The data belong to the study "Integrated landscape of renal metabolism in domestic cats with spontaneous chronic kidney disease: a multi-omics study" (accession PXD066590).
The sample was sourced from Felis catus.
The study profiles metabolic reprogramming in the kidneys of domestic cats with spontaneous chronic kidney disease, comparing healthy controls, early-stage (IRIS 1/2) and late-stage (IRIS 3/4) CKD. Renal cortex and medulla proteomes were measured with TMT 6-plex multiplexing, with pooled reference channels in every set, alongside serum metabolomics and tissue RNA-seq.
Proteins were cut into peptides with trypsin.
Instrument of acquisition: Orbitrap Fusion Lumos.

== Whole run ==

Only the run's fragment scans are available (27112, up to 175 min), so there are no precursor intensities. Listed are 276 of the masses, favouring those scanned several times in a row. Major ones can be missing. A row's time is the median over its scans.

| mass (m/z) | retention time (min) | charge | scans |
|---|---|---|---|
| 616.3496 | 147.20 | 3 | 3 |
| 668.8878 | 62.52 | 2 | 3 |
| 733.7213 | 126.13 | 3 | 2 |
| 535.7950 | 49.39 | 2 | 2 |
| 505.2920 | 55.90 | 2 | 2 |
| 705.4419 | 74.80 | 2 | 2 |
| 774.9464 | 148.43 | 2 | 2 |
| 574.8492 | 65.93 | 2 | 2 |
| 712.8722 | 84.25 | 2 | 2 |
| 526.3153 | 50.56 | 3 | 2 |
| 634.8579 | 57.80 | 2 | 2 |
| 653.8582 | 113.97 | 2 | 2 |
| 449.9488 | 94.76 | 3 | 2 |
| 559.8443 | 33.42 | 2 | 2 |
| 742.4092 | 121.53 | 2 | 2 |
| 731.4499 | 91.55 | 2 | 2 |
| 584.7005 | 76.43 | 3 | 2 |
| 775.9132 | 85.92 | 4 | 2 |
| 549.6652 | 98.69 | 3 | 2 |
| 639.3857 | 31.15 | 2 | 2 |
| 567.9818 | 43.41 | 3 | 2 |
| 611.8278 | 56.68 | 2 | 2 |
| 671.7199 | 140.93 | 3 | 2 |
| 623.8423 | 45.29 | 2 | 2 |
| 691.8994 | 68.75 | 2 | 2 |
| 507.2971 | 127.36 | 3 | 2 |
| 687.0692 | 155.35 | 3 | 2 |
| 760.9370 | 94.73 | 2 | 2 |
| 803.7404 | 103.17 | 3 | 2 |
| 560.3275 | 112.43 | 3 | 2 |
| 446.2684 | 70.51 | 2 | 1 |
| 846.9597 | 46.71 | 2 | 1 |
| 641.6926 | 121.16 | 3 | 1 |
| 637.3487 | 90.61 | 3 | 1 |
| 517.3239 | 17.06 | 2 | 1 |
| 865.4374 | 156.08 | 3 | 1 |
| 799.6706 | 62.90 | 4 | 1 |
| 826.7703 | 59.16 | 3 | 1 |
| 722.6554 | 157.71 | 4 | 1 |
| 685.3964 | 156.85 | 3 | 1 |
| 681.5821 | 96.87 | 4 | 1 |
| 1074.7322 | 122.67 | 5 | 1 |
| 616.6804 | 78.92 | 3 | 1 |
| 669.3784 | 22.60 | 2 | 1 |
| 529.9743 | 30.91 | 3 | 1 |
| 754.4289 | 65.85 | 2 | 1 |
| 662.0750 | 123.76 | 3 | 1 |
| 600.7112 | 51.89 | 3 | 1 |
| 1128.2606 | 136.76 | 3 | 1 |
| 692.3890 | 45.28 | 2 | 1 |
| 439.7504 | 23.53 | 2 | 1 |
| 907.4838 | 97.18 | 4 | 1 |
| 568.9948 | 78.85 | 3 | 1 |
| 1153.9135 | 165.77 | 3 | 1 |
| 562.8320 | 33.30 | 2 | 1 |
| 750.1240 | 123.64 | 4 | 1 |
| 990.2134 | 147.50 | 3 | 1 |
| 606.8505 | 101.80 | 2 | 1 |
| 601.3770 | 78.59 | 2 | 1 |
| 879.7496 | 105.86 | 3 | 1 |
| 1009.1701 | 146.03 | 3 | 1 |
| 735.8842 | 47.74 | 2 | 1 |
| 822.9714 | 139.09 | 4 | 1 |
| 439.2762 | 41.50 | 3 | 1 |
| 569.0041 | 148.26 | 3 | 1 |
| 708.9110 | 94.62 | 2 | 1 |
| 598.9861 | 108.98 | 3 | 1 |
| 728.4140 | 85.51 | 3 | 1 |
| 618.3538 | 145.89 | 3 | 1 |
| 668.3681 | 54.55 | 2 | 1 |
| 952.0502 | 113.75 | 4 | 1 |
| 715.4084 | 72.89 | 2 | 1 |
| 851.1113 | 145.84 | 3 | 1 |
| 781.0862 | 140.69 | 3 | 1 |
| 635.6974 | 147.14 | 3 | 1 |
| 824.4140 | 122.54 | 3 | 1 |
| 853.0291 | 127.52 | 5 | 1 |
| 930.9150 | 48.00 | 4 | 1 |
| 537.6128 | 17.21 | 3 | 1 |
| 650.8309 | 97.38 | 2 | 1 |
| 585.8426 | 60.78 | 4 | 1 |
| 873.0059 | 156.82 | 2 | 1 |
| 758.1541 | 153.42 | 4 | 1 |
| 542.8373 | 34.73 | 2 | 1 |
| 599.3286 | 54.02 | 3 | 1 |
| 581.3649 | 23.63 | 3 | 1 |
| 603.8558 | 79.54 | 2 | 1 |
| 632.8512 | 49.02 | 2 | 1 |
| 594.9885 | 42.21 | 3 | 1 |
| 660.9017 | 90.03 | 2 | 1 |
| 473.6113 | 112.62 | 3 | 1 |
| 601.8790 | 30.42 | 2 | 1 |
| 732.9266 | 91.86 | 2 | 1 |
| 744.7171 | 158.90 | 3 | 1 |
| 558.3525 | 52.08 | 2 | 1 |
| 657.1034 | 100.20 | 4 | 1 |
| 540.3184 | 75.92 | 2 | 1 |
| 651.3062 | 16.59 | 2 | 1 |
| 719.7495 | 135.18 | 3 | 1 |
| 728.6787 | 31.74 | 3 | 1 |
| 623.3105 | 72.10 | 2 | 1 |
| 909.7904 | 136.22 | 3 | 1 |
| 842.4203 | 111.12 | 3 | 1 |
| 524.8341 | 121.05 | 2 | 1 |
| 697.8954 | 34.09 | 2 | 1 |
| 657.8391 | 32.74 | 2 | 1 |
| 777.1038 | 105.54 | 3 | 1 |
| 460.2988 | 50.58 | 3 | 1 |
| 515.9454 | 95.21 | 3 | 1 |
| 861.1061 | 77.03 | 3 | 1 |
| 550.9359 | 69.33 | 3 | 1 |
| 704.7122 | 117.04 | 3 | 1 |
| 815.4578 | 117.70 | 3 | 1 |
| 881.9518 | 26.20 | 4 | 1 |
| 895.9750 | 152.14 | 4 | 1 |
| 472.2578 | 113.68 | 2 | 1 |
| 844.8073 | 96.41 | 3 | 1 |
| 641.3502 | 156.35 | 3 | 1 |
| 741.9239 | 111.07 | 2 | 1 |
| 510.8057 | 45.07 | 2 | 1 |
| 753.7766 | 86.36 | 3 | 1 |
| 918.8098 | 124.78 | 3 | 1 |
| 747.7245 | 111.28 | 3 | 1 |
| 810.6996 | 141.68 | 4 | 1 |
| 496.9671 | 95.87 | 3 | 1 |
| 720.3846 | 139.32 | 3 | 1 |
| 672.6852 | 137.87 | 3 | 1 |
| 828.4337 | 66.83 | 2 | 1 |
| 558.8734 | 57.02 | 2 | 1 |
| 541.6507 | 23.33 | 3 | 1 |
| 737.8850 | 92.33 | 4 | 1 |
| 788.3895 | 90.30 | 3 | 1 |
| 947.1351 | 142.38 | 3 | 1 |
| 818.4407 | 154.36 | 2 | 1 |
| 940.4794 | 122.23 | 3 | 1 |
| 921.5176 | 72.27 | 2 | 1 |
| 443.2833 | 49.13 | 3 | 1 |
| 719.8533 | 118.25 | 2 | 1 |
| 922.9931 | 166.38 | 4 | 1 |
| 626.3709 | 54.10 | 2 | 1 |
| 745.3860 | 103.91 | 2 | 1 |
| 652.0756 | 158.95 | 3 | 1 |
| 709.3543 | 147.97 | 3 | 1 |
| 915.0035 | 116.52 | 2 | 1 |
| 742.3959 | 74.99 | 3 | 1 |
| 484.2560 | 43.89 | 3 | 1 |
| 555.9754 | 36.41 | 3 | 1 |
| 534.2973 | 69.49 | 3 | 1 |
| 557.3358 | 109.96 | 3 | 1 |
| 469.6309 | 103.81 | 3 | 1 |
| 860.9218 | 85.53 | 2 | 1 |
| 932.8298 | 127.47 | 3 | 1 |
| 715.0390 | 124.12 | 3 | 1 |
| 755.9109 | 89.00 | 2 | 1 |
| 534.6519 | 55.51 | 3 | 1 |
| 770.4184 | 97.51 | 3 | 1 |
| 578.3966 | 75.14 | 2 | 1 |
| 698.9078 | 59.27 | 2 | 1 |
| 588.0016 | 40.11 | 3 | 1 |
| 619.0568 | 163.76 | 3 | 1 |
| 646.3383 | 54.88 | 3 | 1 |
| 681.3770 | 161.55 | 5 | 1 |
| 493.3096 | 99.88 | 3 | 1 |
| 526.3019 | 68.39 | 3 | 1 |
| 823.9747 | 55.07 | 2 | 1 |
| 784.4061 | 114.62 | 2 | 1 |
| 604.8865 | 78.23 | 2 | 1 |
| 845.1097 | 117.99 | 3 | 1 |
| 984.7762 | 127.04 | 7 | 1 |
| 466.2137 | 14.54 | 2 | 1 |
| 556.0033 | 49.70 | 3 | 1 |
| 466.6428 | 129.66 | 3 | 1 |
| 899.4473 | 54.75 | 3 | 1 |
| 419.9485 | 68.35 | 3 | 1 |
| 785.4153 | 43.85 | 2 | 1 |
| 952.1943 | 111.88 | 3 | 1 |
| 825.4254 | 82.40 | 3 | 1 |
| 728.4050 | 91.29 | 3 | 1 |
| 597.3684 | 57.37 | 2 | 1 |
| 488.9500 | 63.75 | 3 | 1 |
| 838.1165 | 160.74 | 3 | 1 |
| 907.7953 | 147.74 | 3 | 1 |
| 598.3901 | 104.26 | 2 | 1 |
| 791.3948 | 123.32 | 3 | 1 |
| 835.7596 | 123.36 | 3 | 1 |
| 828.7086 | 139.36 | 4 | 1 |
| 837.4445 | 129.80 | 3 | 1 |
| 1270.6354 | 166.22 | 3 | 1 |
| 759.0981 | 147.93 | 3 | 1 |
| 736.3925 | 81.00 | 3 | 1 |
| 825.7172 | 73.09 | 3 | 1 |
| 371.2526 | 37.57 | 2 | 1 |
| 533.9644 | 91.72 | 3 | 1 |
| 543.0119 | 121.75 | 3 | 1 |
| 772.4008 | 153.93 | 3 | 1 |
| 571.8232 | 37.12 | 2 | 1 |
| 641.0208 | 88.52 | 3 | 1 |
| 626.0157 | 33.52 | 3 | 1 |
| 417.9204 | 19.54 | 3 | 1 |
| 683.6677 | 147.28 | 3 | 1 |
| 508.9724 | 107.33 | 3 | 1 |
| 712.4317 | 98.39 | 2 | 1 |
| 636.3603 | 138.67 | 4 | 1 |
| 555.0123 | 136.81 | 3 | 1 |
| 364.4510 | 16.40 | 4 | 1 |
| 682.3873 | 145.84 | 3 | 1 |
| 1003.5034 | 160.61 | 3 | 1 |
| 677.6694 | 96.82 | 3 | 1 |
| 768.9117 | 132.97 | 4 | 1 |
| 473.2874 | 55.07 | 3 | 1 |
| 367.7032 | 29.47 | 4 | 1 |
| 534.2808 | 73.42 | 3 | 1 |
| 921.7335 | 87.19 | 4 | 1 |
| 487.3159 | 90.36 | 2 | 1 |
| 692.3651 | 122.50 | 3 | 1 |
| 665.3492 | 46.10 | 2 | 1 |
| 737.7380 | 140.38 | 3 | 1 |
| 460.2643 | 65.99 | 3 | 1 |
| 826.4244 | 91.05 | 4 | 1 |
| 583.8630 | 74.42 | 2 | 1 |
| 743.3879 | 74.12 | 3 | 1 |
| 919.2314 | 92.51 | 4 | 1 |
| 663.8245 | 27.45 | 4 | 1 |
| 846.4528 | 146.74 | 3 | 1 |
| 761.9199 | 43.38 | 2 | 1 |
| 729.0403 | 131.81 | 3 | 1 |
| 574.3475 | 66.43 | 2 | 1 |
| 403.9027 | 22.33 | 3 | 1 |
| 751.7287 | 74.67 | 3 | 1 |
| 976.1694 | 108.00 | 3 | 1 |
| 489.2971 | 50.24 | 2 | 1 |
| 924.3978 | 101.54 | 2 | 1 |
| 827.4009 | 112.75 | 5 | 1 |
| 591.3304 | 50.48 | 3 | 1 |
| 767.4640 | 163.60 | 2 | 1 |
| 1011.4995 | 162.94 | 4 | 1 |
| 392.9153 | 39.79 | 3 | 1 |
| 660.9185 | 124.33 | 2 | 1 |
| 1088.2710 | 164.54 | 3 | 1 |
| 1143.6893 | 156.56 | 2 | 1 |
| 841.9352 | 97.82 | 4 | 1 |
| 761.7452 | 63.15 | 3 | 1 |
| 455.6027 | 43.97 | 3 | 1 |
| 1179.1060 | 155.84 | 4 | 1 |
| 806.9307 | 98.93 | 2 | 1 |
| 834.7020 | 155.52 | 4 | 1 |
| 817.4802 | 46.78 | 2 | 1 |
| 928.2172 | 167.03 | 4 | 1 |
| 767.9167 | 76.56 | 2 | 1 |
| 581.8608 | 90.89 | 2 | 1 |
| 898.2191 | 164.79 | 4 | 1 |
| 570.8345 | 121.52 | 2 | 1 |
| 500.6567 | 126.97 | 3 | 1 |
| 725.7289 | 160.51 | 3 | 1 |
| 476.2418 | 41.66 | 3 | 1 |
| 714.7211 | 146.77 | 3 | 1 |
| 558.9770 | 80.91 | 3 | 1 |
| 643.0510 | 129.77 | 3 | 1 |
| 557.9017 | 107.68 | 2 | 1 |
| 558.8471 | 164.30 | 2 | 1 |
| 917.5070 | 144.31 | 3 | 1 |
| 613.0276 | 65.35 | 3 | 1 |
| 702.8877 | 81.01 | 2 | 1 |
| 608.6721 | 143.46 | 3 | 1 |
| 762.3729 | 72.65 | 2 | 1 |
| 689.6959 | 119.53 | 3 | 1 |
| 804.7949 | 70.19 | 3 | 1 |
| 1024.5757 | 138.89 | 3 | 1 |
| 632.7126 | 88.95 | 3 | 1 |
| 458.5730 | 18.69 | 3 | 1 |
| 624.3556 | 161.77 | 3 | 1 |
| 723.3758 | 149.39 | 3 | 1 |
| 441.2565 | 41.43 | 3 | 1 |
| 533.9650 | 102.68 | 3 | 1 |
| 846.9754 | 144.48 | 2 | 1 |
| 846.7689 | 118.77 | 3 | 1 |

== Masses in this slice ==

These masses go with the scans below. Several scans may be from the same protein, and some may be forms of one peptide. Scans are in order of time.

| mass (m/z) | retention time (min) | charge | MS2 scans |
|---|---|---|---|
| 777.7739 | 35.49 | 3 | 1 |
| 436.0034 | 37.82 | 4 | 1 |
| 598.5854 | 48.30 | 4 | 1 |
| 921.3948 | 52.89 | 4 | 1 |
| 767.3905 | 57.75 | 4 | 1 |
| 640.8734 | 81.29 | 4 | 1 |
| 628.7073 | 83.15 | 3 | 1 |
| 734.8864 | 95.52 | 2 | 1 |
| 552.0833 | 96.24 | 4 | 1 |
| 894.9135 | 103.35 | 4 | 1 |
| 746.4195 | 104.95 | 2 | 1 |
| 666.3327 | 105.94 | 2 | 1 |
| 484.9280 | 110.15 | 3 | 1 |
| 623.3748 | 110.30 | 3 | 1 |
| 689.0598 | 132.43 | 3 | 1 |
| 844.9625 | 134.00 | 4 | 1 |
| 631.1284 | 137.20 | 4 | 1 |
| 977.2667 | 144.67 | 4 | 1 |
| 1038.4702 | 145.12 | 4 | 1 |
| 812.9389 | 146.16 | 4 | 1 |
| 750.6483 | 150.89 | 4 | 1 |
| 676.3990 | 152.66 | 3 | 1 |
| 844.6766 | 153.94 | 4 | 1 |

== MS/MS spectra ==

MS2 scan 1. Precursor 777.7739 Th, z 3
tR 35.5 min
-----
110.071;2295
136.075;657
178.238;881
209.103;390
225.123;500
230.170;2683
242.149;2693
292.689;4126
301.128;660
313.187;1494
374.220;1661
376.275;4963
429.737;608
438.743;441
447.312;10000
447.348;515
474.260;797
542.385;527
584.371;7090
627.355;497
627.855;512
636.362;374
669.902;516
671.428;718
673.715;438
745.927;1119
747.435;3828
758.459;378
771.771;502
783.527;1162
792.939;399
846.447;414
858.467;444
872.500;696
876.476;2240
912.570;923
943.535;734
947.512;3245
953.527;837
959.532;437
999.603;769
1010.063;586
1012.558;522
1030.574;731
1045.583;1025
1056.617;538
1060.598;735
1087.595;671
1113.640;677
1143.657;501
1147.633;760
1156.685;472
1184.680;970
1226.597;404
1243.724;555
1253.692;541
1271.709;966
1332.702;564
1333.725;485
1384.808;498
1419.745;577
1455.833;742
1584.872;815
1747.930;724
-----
Candidates:
1) LQALK(tmt)ESGGASLAEYHAK(tmt) (99%)
From: Apolipoprotein A-I (APOA1, A0ABI7YH13)
Peaks accounted for:
110.07	immonium H
136.08	immonium Y
209.10	int. HA
225.12	b2-NH3
230.17	cleaved tag
242.15	b2
292.69	y3++
301.13	int. YH
313.19	b3
374.22	y4++
376.28	y1
429.74	y5-H2O++
438.74	y5++
447.31	y2
474.26	y6++
542.39	int. ALK(tmt)
584.37	y3
627.36	b11-H2O++
627.86	b11-H2O++ M+1
636.36	b11++
671.43	int. ALK(tmt)E
673.72	y15+++
747.44	y4
771.77	precursor-H2O+++
783.53	b5
792.94	b14++
858.47	y5-H2O
876.48	y5
912.57	b6
947.51	y6
953.53	y14++
999.60	b7
1010.06	y15++
1045.58	y16++
1056.62	b8
1060.60	y7
1113.64	b9
1147.63	y8
1156.69	a10
1184.68	b10
1243.72	a11
1253.69	b11-H2O
1271.71	b11
1332.70	y11
1384.81	b12
1419.75	y12
1455.83	b13
1584.87	b14
1747.93	b15

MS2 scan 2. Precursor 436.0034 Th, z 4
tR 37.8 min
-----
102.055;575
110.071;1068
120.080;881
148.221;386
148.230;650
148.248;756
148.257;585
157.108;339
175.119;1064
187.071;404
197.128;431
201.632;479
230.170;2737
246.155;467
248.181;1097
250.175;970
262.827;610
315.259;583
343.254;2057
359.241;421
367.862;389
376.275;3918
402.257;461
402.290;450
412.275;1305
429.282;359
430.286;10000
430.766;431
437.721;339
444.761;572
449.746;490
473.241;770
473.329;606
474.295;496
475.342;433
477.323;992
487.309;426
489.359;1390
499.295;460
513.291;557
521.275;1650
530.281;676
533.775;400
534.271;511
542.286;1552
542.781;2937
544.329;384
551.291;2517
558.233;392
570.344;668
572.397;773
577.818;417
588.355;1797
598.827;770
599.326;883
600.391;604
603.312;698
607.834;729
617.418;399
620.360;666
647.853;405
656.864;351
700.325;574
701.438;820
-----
Candidates:
1) (tmt)-LSPLGEELRDRAR (99%)
From: Apolipoprotein A-I (APOA1, A0ABI7YH13)
Peaks accounted for:
102.06	immonium E
157.11	y1-H2O
175.12	y1
187.07	int. GE
201.63	y3++
230.17	cleaved tag
246.16	y2
262.83	y6+++
315.26	a1
343.25	b1
367.86	y9+++
402.26	y3
402.29	a2
412.28	b2-H2O
430.29	b2
449.75	y7-NH3++
542.29	y9-H2O++
542.78	y9-NH3++
551.29	y9++
598.83	y10-H2O++
599.33	y10-NH3++
607.83	y10++

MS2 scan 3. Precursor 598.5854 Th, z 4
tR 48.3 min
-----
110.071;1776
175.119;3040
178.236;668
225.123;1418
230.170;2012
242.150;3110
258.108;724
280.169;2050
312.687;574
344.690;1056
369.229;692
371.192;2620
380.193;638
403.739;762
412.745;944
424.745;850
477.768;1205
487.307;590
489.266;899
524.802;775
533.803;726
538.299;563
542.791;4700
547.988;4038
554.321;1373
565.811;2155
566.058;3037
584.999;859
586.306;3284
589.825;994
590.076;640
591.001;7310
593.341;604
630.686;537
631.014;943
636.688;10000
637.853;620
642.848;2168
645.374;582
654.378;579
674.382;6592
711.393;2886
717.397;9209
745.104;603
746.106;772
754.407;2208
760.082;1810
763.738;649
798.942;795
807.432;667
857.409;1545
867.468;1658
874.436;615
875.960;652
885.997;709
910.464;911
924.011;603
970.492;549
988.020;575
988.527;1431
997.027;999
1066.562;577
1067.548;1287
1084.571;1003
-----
Candidates:
1) LQELHEK(tmt)LSPLGEELRDR (99%)
From: Apolipoprotein A-I (APOA1, A0ABI7YH13)
Peaks accounted for:
110.07	immonium H
175.12	y1
225.12	b2-NH3
230.17	cleaved tag
242.15	b2
258.11	int. QE
280.17	y4++
344.69	y5++
371.19	b3
380.19	int. ELH
487.31	int. EK(tmt)
538.30	y16++++
542.79	y9++
547.99	y12+++
554.32	b7++
586.31	y10++
591.00	y13+++
636.69	y14+++
642.85	y11++
645.37	b9-H2O++
654.38	b9++
674.38	y15+++
717.40	y16+++
760.08	y17+++
857.41	y7-NH3
874.44	y7
886.00	y13++
970.49	y8-NH3
1066.56	y9-H2O
1067.55	y9-NH3
1084.57	y9

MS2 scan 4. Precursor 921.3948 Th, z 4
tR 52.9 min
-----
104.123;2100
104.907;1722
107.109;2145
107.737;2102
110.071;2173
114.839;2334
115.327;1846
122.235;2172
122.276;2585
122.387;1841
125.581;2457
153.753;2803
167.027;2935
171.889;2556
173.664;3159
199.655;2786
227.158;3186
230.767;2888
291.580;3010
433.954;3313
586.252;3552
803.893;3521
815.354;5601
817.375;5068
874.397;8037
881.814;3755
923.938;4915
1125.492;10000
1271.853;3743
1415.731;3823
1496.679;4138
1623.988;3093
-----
Candidates:
1) (tmt)-IQC(cam)ATGYEQSEHNVC(cam)QDIDEC(cam)TAGTHNC(cam)R (90%)
From: EGF-like domain-containing protein (EFEMP1, A0ABI7VR07)
Peaks accounted for:
110.07	immonium H
586.25	y4
815.35	y7
817.38	b12++
874.40	b13++
923.94	b14++
1125.49	b17++
1496.68	b11

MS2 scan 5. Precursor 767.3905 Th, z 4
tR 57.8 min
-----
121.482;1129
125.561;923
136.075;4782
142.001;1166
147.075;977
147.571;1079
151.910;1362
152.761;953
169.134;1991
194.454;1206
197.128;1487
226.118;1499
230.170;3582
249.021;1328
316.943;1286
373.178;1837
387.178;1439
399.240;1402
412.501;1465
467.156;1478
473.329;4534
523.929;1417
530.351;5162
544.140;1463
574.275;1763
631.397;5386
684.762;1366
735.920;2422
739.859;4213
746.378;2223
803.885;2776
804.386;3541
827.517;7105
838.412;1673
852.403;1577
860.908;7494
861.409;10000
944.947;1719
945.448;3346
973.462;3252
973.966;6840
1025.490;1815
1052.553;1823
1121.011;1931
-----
Candidates:
1) (tmt)-REQGYTPSGTGN(deam)QNPAGMYPVTGPK(tmt) (75%)
2) (tmt)-REQ(deam)GYTPSGTGNQNPAGMYPVTGPK(tmt) (10%)
3) none of these (15%)
The peaks do not settle the modification site.
From: LIM zinc-binding domain-containing protein (LPP, A0ABI8AAJ6)
Peaks accounted for (top candidate):
136.08	immonium Y
169.13	int. PV-CO
197.13	int. PV
226.12	int. PAG
230.17	cleaved tag
473.33	y2
530.35	y3
631.40	y4
739.86	b12++
803.89	b13++
804.39	b13++ M+1
827.52	y6
852.40	b14-NH3++
860.91	b14++
861.41	b14++ M+1
944.95	b16++
945.45	b16++ M+1
973.46	b17++
973.97	b17++ M+1

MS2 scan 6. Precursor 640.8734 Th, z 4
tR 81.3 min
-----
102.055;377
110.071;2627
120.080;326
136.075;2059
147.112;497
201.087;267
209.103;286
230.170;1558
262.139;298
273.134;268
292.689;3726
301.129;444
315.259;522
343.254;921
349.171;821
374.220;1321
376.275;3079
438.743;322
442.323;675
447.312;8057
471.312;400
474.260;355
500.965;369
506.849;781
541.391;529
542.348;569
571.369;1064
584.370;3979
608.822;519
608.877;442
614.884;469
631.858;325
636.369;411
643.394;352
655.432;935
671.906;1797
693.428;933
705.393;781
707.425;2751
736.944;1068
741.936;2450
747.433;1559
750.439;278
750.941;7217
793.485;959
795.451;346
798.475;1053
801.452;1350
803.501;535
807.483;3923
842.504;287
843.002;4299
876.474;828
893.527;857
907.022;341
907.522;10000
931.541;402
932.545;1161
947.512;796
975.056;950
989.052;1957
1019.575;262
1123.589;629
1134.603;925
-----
Compared with scan 1, the neutral mass is about 229.16 Da heavier. Shared peaks include that scan's y3, y3++, y4, y4++, y5, y5++, y6 and y6++. Moved by the same mass, divided by the ion's charge: that scan's b2 to 471.31, b3 to 542.35, b11++ to 750.94, b14++ to 907.52.
Candidates:
1) (tmt)-LQALK(tmt)ESGGASLAEYHAK(tmt) (99%)
From: Apolipoprotein A-I (APOA1, A0ABI7YH13)
Peaks accounted for:
102.06	immonium E
110.07	immonium H
136.08	immonium Y
201.09	int. AE
209.10	int. HA
230.17	cleaved tag
273.13	int. YH-CO
292.69	y3++
301.13	int. YH
315.26	a1
343.25	b1
374.22	y4++
376.28	y1
438.74	y5++
447.31	y2
471.31	b2
474.26	y6++
506.85	b5++
542.35	b3
571.37	b6++
584.37	y3
614.88	b7++
636.37	precursor-H2O++++
643.39	b8++
655.43	b4
671.91	b9++
705.39	b16+++
707.43	b10++
741.94	b11-H2O++
747.43	y4
750.94	b11++
798.48	b12-H2O++
807.48	b12++
843.00	b13++
876.47	y5
907.52	b14++
947.51	y6
989.05	b15++

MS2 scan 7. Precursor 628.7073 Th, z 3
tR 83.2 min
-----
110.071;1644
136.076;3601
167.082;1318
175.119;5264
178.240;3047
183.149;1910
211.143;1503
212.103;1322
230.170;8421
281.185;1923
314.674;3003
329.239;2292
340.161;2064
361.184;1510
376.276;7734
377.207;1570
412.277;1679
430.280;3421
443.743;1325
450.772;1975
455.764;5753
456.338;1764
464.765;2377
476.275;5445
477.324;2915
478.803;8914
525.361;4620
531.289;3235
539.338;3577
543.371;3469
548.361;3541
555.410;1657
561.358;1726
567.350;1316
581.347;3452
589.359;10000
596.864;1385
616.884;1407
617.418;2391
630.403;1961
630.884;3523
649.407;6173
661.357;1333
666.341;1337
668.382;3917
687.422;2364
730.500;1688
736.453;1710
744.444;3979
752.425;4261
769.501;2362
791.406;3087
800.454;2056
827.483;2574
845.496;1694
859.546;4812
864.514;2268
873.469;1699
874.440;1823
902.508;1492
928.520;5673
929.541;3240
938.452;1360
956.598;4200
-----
Candidates:
1) (tmt)-M(ox)VIPNQPPLTATK(tmt) (99%)
From: LIM zinc-binding domain-containing protein (LPP, A0ABI8AAJ6)
Peaks accounted for:
230.17	cleaved tag
340.16	int. PNQ
376.28	y1
377.21	b1
412.28	b2-CH4SO
430.28	y6++
476.28	b2
477.32	y2
478.80	y7++
525.36	b3-CH4SO
548.36	y3
561.36	a3
589.36	b3
649.41	y4
736.45	b5-CH4SO
800.45	b5
859.55	y6
864.51	b6-CH4SO
928.52	b6
956.60	y7

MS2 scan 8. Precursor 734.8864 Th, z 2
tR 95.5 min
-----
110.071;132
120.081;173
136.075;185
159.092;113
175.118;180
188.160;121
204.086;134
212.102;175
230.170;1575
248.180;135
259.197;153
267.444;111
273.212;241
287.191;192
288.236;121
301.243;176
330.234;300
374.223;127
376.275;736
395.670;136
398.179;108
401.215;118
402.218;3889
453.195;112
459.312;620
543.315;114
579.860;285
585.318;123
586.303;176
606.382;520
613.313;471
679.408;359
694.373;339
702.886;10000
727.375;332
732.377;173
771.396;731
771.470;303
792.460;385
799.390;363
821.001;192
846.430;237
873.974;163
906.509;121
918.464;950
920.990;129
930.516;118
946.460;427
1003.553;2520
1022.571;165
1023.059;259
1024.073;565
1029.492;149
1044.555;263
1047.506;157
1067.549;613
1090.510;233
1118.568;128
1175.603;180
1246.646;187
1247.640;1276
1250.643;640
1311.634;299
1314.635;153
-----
Candidates:
1) (tmt)-GDPNWFM(ox)K(tmt) (99%)
From: Transgelin (TAGLN, A0ABI8ADB1)
Peaks accounted for:
120.08	immonium F
159.09	immonium W
230.17	cleaved tag
259.20	a1
287.19	b1
374.22	a2
376.28	y1
398.18	int. PNW
402.22	b2
459.31	y2-CH4SO
585.32	a4
606.38	y3-CH4SO
613.31	b4
702.89	precursor-CH4SO++
771.40	a5
792.46	y4-CH4SO
799.39	b5
918.46	a6
946.46	b6
1003.55	y6-CH4SO
1029.49	b7-CH4SO
1067.55	y6

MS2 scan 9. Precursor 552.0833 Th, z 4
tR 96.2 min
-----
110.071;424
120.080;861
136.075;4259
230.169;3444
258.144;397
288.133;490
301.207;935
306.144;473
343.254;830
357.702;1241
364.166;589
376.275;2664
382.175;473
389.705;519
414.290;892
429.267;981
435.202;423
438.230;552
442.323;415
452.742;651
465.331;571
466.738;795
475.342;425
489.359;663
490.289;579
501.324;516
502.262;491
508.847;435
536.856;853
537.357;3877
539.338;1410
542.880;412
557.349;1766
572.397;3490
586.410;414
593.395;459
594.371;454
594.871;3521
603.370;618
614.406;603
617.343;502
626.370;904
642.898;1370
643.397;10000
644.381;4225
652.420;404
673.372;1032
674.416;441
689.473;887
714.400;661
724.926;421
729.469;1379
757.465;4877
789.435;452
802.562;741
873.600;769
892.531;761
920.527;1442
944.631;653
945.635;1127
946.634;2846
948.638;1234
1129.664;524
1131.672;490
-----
Candidates:
1) (tmt)-LVN(deam)SLYPDGSK(tmt)PVK(tmt) (99%)
From: Transgelin (TAGLN, A0ABI8ADB1)
Peaks accounted for:
136.08	immonium Y
230.17	cleaved tag
343.25	b1
376.28	y1
429.27	y8+++
442.32	b2
465.33	y4++
475.34	y2
508.85	y5++
537.36	y6++
539.34	b3-H2O
557.35	b3
572.40	y3
594.87	y7++
617.34	int. DGSK(tmt)
626.37	b4-H2O
643.40	y8++
644.38	b4
714.40	int. PDGSK(tmt)
724.93	y9++
729.47	a5
757.47	b5
892.53	a6
920.53	b6

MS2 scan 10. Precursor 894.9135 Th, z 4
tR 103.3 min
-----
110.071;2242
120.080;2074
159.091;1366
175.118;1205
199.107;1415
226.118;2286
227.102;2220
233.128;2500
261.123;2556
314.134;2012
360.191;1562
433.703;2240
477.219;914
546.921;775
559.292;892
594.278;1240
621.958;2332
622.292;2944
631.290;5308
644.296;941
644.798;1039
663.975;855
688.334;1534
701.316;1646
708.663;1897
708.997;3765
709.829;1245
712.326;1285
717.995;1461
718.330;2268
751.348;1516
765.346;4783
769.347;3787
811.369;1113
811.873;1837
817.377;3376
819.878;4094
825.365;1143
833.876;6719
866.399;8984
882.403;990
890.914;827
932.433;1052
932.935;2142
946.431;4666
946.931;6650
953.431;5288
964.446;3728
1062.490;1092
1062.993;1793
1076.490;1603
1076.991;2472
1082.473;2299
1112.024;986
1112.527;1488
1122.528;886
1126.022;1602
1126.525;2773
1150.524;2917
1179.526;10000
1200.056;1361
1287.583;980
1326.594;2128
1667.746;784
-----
Candidates:
1) (tmt)-EAEEEFWHNQHPQPYVFPESPGGTSYER (99%)
From: NADH dehydrogenase [ubiquinone] 1 beta subcomplex subunit 9 (NDUFB9, A0ABI7YNV7)
Peaks accounted for:
110.07	immonium H
120.08	immonium F
159.09	immonium W
175.12	y1
199.11	int. PE-CO
226.12	int. PQ
227.10	int. PE
233.13	int. PY-CO
261.12	int. PY
314.13	int. PES
360.19	int. PYV
433.70	y8++
477.22	y9++
559.29	b3
631.29	b13+++
644.30	b8++
644.80	b8++ M+1
688.33	b4
701.32	b9++
712.33	y6
718.00	b15+++
718.33	b15+++ M+1
765.35	b10++
769.35	y7
817.38	b5
825.37	b11-NH3++
833.88	b11++
866.40	y8
882.40	b12++
946.43	b13++
946.93	b13++ M+1
953.43	y9
964.45	b6
1076.49	b15++
1076.99	b15++ M+1
1082.47	y10
1122.53	a7
1126.02	b16++
1126.53	b16++ M+1
1150.52	b7
1179.53	y11
1287.58	b8
1326.59	y12

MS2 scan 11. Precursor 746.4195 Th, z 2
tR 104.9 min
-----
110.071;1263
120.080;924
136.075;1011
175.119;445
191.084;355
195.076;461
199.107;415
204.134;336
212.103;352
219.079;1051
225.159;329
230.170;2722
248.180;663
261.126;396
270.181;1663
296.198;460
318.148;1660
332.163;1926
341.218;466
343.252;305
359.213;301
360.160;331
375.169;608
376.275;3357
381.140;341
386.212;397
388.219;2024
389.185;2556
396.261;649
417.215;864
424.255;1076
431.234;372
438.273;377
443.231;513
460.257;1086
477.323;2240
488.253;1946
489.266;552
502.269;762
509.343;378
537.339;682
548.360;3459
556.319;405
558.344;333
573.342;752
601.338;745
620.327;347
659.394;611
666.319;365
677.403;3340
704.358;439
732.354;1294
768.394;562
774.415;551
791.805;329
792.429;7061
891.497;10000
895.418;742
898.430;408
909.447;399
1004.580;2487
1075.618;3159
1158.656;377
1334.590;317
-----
Candidates:
1) VGLM(ox)AIVDEATK(tmt) (99%)
From: Apolipoprotein A-I (APOA1, A0ABI7YH13)
Peaks accounted for:
191.08	int. M(ox)A-CO
219.08	int. M(ox)A
230.17	cleaved tag
261.13	int. LM(ox)
270.18	b3
318.15	int. GLM(ox)
332.16	int. LM(ox)A
376.28	y1
389.19	int. GLM(ox)A
417.22	b4
424.26	b5-CH4SO
431.23	int. M(ox)AIV
460.26	a5
477.32	y2
488.25	b5
537.34	b6-CH4SO
548.36	y3
573.34	a6
601.34	b6
659.39	y4-H2O
677.40	y4
774.42	y5-H2O
792.43	y5
891.50	y6
1004.58	y7
1075.62	y8
1158.66	y9-CH4SO

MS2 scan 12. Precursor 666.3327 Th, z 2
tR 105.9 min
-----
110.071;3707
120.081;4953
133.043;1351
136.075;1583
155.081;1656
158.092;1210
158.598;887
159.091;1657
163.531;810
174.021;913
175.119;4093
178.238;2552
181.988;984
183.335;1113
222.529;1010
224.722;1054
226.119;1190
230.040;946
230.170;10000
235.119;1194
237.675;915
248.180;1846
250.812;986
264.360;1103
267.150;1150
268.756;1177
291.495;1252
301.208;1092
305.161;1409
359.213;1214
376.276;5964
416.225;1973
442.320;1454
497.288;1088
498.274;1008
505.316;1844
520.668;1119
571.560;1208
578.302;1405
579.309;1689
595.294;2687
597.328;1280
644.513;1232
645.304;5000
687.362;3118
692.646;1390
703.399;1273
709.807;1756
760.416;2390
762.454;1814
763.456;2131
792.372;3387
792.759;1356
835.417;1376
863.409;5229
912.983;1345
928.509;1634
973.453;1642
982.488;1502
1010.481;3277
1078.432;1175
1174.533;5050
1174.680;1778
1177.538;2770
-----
Candidates:
1) (tmt)-ENGDFAFFR (99%)
From: Histidine-rich glycoprotein (HRG, A0ABI7ZG80)
Peaks accounted for:
120.08	immonium F
158.09	y1-NH3
175.12	y1
230.17	cleaved tag
305.16	y2-NH3
359.21	b1
645.30	b4
687.36	y5
792.37	b5
835.42	a6
863.41	b6
973.45	y8
982.49	a7
1010.48	b7

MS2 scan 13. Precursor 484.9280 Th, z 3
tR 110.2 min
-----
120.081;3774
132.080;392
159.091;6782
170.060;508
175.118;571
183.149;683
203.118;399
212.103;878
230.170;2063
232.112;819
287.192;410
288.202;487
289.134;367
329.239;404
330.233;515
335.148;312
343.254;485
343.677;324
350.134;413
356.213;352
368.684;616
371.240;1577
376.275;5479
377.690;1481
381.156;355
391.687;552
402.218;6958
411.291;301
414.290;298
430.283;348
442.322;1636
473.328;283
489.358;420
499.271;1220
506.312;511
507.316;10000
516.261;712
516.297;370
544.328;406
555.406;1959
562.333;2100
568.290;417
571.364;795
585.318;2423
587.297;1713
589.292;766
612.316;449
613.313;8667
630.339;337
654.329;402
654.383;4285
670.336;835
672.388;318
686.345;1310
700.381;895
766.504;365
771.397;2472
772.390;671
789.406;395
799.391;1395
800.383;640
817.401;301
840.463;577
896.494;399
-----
Against scan 8, this peptide measures about 16.00 Da lighter. Recurring here: scan 8's b1, b2, b4, b5 and y1.
Candidates:
1) (tmt)-GDPNWFMK(tmt) (99%)
From: Transgelin (TAGLN, A0ABI8ADB1)
Peaks accounted for:
120.08	immonium F
159.09	immonium W
212.10	int. PN
230.17	cleaved tag
287.19	b1
376.28	y1
402.22	b2
499.27	b3
507.32	y2
585.32	a4
613.31	b4
654.38	y3
771.40	a5
799.39	b5
840.46	y4

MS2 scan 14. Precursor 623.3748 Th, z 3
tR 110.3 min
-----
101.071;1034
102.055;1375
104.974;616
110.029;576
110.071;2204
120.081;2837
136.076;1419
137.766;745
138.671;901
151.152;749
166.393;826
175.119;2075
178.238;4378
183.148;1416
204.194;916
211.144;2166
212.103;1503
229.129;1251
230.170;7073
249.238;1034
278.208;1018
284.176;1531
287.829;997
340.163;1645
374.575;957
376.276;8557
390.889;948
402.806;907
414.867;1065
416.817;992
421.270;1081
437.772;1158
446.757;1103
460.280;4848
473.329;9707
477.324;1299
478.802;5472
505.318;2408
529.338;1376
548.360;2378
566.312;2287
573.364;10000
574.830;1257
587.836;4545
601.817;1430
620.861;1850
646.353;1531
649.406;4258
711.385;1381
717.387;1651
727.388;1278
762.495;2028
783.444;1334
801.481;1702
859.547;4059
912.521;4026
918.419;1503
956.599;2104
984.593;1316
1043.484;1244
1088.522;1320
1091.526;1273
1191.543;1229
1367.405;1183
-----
Relative to scan 7, the neutral mass is about 16.00 Da lighter. Shared peaks include that scan's y1, y2, y3, y4, y6, y7 and y7++. Shifted by that mass: scan 7's b2 to 460.28, b3 to 573.36, b6 to 912.52.
Candidates:
1) (tmt)-MVIPNQPPLTATK(tmt) (99%)
From: LIM zinc-binding domain-containing protein (LPP, A0ABI8AAJ6)
Peaks accounted for:
101.07	immonium Q
230.17	cleaved tag
340.16	int. PNQ
376.28	y1
421.27	y6-H2O++
460.28	b2
477.32	y2
478.80	y7++
548.36	y3
573.36	b3
649.41	y4
762.50	y5
859.55	y6
912.52	b6
956.60	y7

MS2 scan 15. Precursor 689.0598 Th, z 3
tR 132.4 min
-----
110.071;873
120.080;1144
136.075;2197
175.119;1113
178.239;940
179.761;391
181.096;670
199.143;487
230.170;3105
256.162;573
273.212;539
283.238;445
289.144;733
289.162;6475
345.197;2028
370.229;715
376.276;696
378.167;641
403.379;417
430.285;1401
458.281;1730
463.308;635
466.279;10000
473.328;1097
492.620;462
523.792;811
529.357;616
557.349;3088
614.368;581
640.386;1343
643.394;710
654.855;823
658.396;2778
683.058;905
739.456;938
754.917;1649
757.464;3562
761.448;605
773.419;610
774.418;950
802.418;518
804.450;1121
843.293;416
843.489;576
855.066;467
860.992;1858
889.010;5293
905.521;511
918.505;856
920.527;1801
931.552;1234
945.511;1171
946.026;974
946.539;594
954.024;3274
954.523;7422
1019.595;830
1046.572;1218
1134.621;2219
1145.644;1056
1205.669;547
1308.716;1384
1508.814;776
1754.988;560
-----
Candidates:
1) (tmt)-DLVTVYVDAVK(tmt)DGGR (99%)
From: Apolipoprotein A-I (APOA1, A0ABI7YH13)
Peaks accounted for:
136.08	immonium Y
175.12	y1
230.17	cleaved tag
289.16	y3
345.20	b1
378.17	int. YVD
430.29	a2
458.28	b2
466.28	y7++
523.79	y8++
529.36	a3
557.35	b3
640.39	b4-H2O
643.39	int. DAVK(tmt)
654.86	y10++
658.40	b4
683.06	precursor-H2O+++
739.46	b5-H2O
754.92	y12++
757.46	b5
761.45	y5
804.45	y13++
843.49	y6-NH3
860.99	y14++
889.01	b12++
920.53	b6
931.55	y7
946.03	b14++
1019.60	b7
1046.57	y8
1134.62	b8
1145.64	y9
1205.67	b9
1308.72	y10
1508.81	y12

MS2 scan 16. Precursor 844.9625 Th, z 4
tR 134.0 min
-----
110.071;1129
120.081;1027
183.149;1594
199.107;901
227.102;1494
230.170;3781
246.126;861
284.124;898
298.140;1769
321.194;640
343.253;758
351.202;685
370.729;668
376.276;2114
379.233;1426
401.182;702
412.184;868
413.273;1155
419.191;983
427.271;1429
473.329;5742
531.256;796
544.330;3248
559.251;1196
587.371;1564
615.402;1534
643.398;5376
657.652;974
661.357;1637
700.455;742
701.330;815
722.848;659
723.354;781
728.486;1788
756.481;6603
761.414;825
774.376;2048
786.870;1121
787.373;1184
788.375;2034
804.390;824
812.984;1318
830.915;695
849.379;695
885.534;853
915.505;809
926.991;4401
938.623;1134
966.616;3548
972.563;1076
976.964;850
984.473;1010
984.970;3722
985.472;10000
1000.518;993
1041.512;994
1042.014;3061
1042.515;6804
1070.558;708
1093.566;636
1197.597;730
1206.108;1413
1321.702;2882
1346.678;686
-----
Candidates:
1) K(tmt)GEVLPLPEANFPSFSLPDHSNALNPK(tmt) (98%)
From: Histidine-rich glycoprotein (HRG, A0ABI7ZG80)
Peaks accounted for:
110.07	immonium H
120.08	immonium F
199.11	int. PE-CO
227.10	int. PE
230.17	cleaved tag
298.14	int. PEA
376.28	y1
412.18	int. PEAN
419.19	int. PSFS
427.27	b6++
473.33	y2
544.33	b3
559.25	int. PEANF
587.37	y3
615.40	a4
643.40	b4
661.36	y10++
700.46	y4
728.49	a5
756.48	b5
761.41	y12++
885.53	y6
926.99	y15++
938.62	a7
966.62	b7
972.56	y7
1000.52	y16++
1197.60	y20-NH3++
1206.11	y20++
1321.70	y10

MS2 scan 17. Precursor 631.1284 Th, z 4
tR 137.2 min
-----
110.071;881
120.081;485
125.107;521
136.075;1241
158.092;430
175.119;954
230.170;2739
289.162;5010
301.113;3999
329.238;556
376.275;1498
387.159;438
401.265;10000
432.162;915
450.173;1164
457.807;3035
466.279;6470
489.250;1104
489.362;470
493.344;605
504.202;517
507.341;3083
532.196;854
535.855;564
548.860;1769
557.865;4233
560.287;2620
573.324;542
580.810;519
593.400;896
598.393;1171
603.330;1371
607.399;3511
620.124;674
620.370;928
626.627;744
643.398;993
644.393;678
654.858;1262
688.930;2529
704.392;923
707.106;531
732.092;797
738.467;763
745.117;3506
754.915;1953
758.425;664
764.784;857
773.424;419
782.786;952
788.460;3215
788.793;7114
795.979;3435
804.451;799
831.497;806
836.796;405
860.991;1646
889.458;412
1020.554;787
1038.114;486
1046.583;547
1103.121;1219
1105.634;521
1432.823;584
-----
Compared with scan 15, the neutral mass is about 456.33 Da heavier. The peaks in common include that scan's y1, y3, y7++, y8, y10++, y12++, y13++ and y14++.
Candidates:
1) (tmt)-VK(tmt)DLVTVYVDAVK(tmt)DGGR (99%)
From: Apolipoprotein A-I (APOA1, A0ABI7YH13)
Peaks accounted for:
136.08	immonium Y
158.09	y1-NH3
175.12	y1
230.17	cleaved tag
289.16	y3
329.24	b1
387.16	y4-NH3
401.27	b3++
457.81	b4++
466.28	y7++
507.34	b5++
548.86	b6-H2O++
557.87	b6++
573.32	y9++
598.39	b7-H2O++
607.40	b7++
626.63	precursor-H2O++++
643.40	int. DAVK(tmt)
654.86	y10++
688.93	b8++
704.39	y11++
738.47	b9++
745.12	b14+++
754.92	y12++
795.98	b10++
804.45	y13++
831.50	b11++
860.99	y14++
1046.58	y8

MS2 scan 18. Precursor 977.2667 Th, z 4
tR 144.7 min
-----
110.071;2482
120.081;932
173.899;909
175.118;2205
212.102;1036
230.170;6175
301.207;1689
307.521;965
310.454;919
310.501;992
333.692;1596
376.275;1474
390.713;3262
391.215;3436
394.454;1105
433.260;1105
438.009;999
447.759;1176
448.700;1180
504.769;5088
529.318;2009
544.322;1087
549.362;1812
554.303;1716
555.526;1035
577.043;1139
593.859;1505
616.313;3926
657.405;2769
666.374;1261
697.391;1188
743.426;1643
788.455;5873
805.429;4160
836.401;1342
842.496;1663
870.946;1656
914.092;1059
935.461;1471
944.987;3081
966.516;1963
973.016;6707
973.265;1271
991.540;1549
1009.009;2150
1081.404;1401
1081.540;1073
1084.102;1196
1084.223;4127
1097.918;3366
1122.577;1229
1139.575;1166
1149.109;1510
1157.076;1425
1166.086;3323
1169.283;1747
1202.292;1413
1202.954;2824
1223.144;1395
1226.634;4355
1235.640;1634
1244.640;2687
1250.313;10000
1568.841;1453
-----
Candidates:
1) (tmt)-AAEDYGVTK(tmt)TDMFQTVDLFEGK(tmt)DLAAVQR (90%)
From: Transgelin (TAGLN, A0ABI8ADB1)
Peaks accounted for:
120.08	immonium F
175.12	y1
230.17	cleaved tag
301.21	b1
544.32	y5
593.86	y9++
616.31	b4
657.41	y6
697.39	b9++
788.46	y12++
805.43	b11++
836.40	b6
870.95	b12++
935.46	b7
973.02	precursor-NH3++++
973.27	precursor-NH3++++ M+1
1149.11	y18++
1157.08	b17-H2O++
1166.09	b17++
1244.64	b28+++

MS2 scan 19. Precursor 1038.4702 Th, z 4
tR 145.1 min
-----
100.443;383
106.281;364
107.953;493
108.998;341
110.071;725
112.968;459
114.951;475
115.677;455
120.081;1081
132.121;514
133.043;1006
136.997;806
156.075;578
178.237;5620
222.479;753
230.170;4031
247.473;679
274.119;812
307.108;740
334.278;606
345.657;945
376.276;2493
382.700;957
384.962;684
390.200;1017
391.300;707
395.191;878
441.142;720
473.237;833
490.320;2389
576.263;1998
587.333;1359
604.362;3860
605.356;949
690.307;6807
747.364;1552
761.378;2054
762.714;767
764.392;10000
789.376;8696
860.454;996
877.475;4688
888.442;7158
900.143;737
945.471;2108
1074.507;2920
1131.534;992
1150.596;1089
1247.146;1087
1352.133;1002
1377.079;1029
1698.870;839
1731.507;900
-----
Candidates:
1) (tmt)-C(cam)GENVVGEGTGC(cam)TAMDQVFHVDC(cam)FTC(cam)IIC(cam)NNK(tmt) (90%)
From: LIM zinc-binding domain-containing protein (LPP, A0ABI8AAJ6)
Peaks accounted for:
110.07	immonium H
120.08	immonium F
133.04	immonium C(cam)
230.17	cleaved tag
274.12	int. C(cam)I
376.28	y1
382.70	y4++
390.20	b1
490.32	y2
576.26	b3
587.33	y3-NH3
604.36	y3
690.31	b4
747.36	y4-NH3
761.38	a5
764.39	y4
789.38	b5
860.45	y5-NH3
877.48	y5
888.44	b6
945.47	b7
1074.51	b8
1131.53	b9
1150.60	y7
1377.08	b23++

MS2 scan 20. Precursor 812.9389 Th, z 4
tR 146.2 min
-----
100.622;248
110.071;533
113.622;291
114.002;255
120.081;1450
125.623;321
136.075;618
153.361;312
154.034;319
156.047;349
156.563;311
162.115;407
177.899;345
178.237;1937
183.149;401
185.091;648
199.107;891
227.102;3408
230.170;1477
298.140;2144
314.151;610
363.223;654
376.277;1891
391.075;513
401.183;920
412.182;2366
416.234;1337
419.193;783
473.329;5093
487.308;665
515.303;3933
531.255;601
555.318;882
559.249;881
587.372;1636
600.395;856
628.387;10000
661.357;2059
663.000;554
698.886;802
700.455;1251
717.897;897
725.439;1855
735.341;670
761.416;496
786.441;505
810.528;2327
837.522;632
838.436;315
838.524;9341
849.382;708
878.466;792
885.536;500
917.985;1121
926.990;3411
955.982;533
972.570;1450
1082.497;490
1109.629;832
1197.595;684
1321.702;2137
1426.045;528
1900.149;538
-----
Relative to scan 16, the neutral mass is about 128.09 Da lighter. Recurring here: scan 16's y3, y4, y6, y7, y10, y10++, y12++ and y15++. Moved by the same mass: scan 16's b3 to 416.23 (b2 here), b4 to 515.30 (b3 here), b5 to 628.39 (b4 here), b7 to 838.52 (b6 here).
Candidates:
1) (tmt)-GEVLPLPEANFPSFSLPDHSNALNPK(tmt) (99%)
From: Histidine-rich glycoprotein (HRG, A0ABI7ZG80)
Peaks accounted for:
110.07	immonium H
120.08	immonium F
185.09	int. PS
199.11	int. PE-CO
227.10	int. PE
230.17	cleaved tag
298.14	int. PEA
376.28	y1
412.18	int. PEAN
416.23	b2
419.19	int. PSFS
473.33	y2
487.31	a3
515.30	b3
555.32	y8++
559.25	int. PEANF
587.37	y3
600.40	a4
628.39	b4
661.36	y10++
700.46	y4
717.90	y11++
725.44	b5
761.42	y12++
810.53	a6
838.52	b6
878.47	y14++
885.54	y6
917.99	y15-H2O++
926.99	y15++
972.57	y7
1109.63	y8
1197.60	y20-NH3++
1321.70	y10

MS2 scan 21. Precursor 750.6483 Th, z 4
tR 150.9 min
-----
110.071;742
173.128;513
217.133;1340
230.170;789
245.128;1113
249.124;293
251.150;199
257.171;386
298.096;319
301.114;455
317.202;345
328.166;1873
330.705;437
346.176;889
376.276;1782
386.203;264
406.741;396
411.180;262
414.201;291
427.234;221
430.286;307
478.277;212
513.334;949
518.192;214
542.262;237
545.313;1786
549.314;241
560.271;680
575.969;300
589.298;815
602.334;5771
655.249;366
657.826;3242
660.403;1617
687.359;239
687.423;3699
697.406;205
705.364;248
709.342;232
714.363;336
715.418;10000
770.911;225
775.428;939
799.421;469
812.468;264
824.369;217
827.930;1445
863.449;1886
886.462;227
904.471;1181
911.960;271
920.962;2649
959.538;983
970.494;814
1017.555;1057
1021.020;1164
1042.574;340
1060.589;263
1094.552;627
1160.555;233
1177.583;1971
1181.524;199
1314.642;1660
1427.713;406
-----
Candidates:
1) (tmt)-SLDGIPFTVDAGGLIHC(cam)IEDFHK(tmt) (99%)
From: LIM zinc-binding domain-containing protein (LPP, A0ABI8AAJ6)
Peaks accounted for:
110.07	immonium H
217.13	int. PF-CO
230.17	cleaved tag
245.13	int. PF
249.12	int. FT
251.15	int. IH
257.17	y2++
298.10	int. HC(cam)
301.11	int. DAGG
317.20	b1
328.17	int. PFT-H2O
330.71	y3++
346.18	int. PFT
376.28	y1
411.18	int. IHC(cam)
430.29	b2
513.33	y2
518.19	int. C(cam)IED
545.31	b3
560.27	int. PFTVD
575.97	y13+++
589.30	y7++
602.33	b4
657.83	y8++
660.40	y3
687.42	a5
697.41	b5-H2O
705.36	y9-H2O++
714.36	y9++
715.42	b5
770.91	y10++
775.43	y4
799.42	y11++
812.47	b6
827.93	y12++
863.45	y13++
886.46	y5-H2O
904.47	y5
911.96	y14-H2O++
920.96	y14++
959.54	b7
970.49	y15++
1017.56	y6
1021.02	y16++
1042.57	b8-H2O
1060.59	b8
1094.55	y17++
1160.56	y7-NH3
1177.58	y7
1314.64	y8

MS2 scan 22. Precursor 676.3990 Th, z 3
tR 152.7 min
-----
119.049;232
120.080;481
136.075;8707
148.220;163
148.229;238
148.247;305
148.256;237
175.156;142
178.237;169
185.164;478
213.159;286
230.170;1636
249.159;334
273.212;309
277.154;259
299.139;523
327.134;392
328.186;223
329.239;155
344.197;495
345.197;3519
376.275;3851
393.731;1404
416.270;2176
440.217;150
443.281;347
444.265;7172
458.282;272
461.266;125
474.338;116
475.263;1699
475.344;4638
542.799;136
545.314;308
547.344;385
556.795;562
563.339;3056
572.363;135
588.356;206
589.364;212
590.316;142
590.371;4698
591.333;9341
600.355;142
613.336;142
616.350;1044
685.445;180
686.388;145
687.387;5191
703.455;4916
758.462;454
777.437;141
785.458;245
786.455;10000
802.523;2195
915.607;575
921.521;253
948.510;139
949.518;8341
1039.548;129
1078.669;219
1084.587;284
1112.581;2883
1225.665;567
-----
Candidates:
1) (tmt)-VESAAVYYLVLDVK(tmt) (99%)
From: Histidine-rich glycoprotein (HRG, A0ABI7ZG80)
Peaks accounted for:
136.08	immonium Y
185.16	int. LV-CO
213.16	int. LV
230.17	cleaved tag
249.16	int. YL-CO
277.15	int. YL
299.14	int. YY-CO
327.13	int. YY
328.19	int. VLD
329.24	b1
376.28	y1
440.22	int. YYL
458.28	b2
475.34	y2
545.31	b3
572.36	y3-H2O
588.36	a4
590.37	y3
616.35	b4
685.45	y4-H2O
687.39	b5
703.46	y4
758.46	a6
785.46	y12++
786.46	b6
802.52	y5
915.61	y6
921.52	a7
949.52	b7
1078.67	y7
1084.59	a8
1112.58	b8
1225.67	b9

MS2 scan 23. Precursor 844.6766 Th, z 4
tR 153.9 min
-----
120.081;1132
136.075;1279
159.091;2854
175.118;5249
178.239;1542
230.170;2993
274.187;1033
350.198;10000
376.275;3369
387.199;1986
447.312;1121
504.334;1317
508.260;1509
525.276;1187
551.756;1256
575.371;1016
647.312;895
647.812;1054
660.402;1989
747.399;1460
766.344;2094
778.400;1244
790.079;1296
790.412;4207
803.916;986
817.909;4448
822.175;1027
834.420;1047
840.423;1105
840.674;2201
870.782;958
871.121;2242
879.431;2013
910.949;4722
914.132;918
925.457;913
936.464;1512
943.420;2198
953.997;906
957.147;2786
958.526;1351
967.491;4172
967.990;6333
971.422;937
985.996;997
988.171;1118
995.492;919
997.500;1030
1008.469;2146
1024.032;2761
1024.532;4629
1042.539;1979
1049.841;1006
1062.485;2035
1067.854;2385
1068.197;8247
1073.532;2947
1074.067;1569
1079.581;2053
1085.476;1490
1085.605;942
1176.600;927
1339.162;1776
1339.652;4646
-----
Candidates:
1) (tmt)-YDEELEERLVEWIIVQC(cam)GADVGRPDR (99%)
From: Transgelin (TAGLN, A0ABI8ADB1)
Peaks accounted for:
136.08	immonium Y
159.09	immonium W
175.12	y1
230.17	cleaved tag
350.20	y6++
387.20	y3
508.26	b2
551.76	y10++
647.31	b8++
647.81	b8++ M+1
766.34	b4
778.40	y14++
790.08	y20+++
817.91	b11++
840.42	precursor-NH3++++
840.67	precursor-NH3++++ M+1
870.78	y22+++
871.12	y22+++ M+1
879.43	b5
910.95	b12++
967.49	b13++
967.99	b13++ M+1
1008.47	b6
1024.03	b14++
1024.53	b14++ M+1
1067.85	b25+++
1068.20	b25+++ M+1
1085.48	y10-NH3
1339.16	b20++

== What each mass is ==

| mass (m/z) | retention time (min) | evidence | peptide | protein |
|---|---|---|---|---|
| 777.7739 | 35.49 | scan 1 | LQALK(tmt)ESGGASLAEYHAK(tmt) | APOA1 |
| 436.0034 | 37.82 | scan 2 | (tmt)-LSPLGEELRDRAR | APOA1 |
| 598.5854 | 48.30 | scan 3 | LQELHEK(tmt)LSPLGEELRDR | APOA1 |
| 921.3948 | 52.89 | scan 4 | (tmt)-IQC(cam)ATGYEQSEHNVC(cam)QDIDEC(cam)TAGTHNC(cam)R | EFEMP1 |
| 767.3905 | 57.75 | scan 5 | (tmt)-REQGYTPSGTGN(deam)QNPAGMYPVTGPK(tmt) (site uncertain) | LPP |
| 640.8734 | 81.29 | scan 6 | (tmt)-LQALK(tmt)ESGGASLAEYHAK(tmt) | APOA1 |
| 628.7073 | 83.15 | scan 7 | (tmt)-M(ox)VIPNQPPLTATK(tmt) | LPP |
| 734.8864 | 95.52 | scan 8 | (tmt)-GDPNWFM(ox)K(tmt) | TAGLN |
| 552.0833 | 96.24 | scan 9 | (tmt)-LVN(deam)SLYPDGSK(tmt)PVK(tmt) | TAGLN |
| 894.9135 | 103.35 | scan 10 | (tmt)-EAEEEFWHNQHPQPYVFPESPGGTSYER | NDUFB9 |
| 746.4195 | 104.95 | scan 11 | VGLM(ox)AIVDEATK(tmt) | APOA1 |
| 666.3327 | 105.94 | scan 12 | (tmt)-ENGDFAFFR | HRG |
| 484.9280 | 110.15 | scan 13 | (tmt)-GDPNWFMK(tmt) | TAGLN |
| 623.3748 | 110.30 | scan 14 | (tmt)-MVIPNQPPLTATK(tmt) | LPP |
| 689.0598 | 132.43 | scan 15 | (tmt)-DLVTVYVDAVK(tmt)DGGR | APOA1 |
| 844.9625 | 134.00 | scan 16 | K(tmt)GEVLPLPEANFPSFSLPDHSNALNPK(tmt) | HRG |
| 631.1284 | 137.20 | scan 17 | (tmt)-VK(tmt)DLVTVYVDAVK(tmt)DGGR | APOA1 |
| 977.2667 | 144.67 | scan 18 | (tmt)-AAEDYGVTK(tmt)TDMFQTVDLFEGK(tmt)DLAAVQR | TAGLN |
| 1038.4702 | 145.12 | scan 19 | (tmt)-C(cam)GENVVGEGTGC(cam)TAMDQVFHVDC(cam)FTC(cam)IIC(cam)NNK(tmt) | LPP |
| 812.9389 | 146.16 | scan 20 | (tmt)-GEVLPLPEANFPSFSLPDHSNALNPK(tmt) | HRG |
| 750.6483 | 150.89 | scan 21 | (tmt)-SLDGIPFTVDAGGLIHC(cam)IEDFHK(tmt) | LPP |
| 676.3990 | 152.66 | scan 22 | (tmt)-VESAAVYYLVLDVK(tmt) | HRG |
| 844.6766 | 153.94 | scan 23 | (tmt)-YDEELEERLVEWIIVQC(cam)GADVGRPDR | TAGLN |

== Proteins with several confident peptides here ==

- Scans 1, 2, 3, 6, 11, 15 and 17: 6 peptides of Apolipoprotein A-I (APOA1, A0ABI7YH13). These scans cover residues 84-100, 207-226, 251-268 and 300-311 of its 316 residues.
- Scans 5, 7, 14, 19 and 21: 4 peptides of LIM zinc-binding domain-containing protein (LPP, A0ABI8AAJ6). These scans cover residues 187-199, 353-377, 444-475 and 533-555 of its 637 residues.
- Scans 8, 9, 13, 18 and 23: 4 peptides of Transgelin (TAGLN, A0ABI8ADB1). These scans cover residues 51-76, 94-107, 129-157 and 176-183 of its 230 residues.
- Scans 12, 16, 20 and 22: 4 peptides of Histidine-rich glycoprotein (HRG, A0ABI7ZG80). These scans cover residues 78-91, 184-192 and 501-527 of its 571 residues.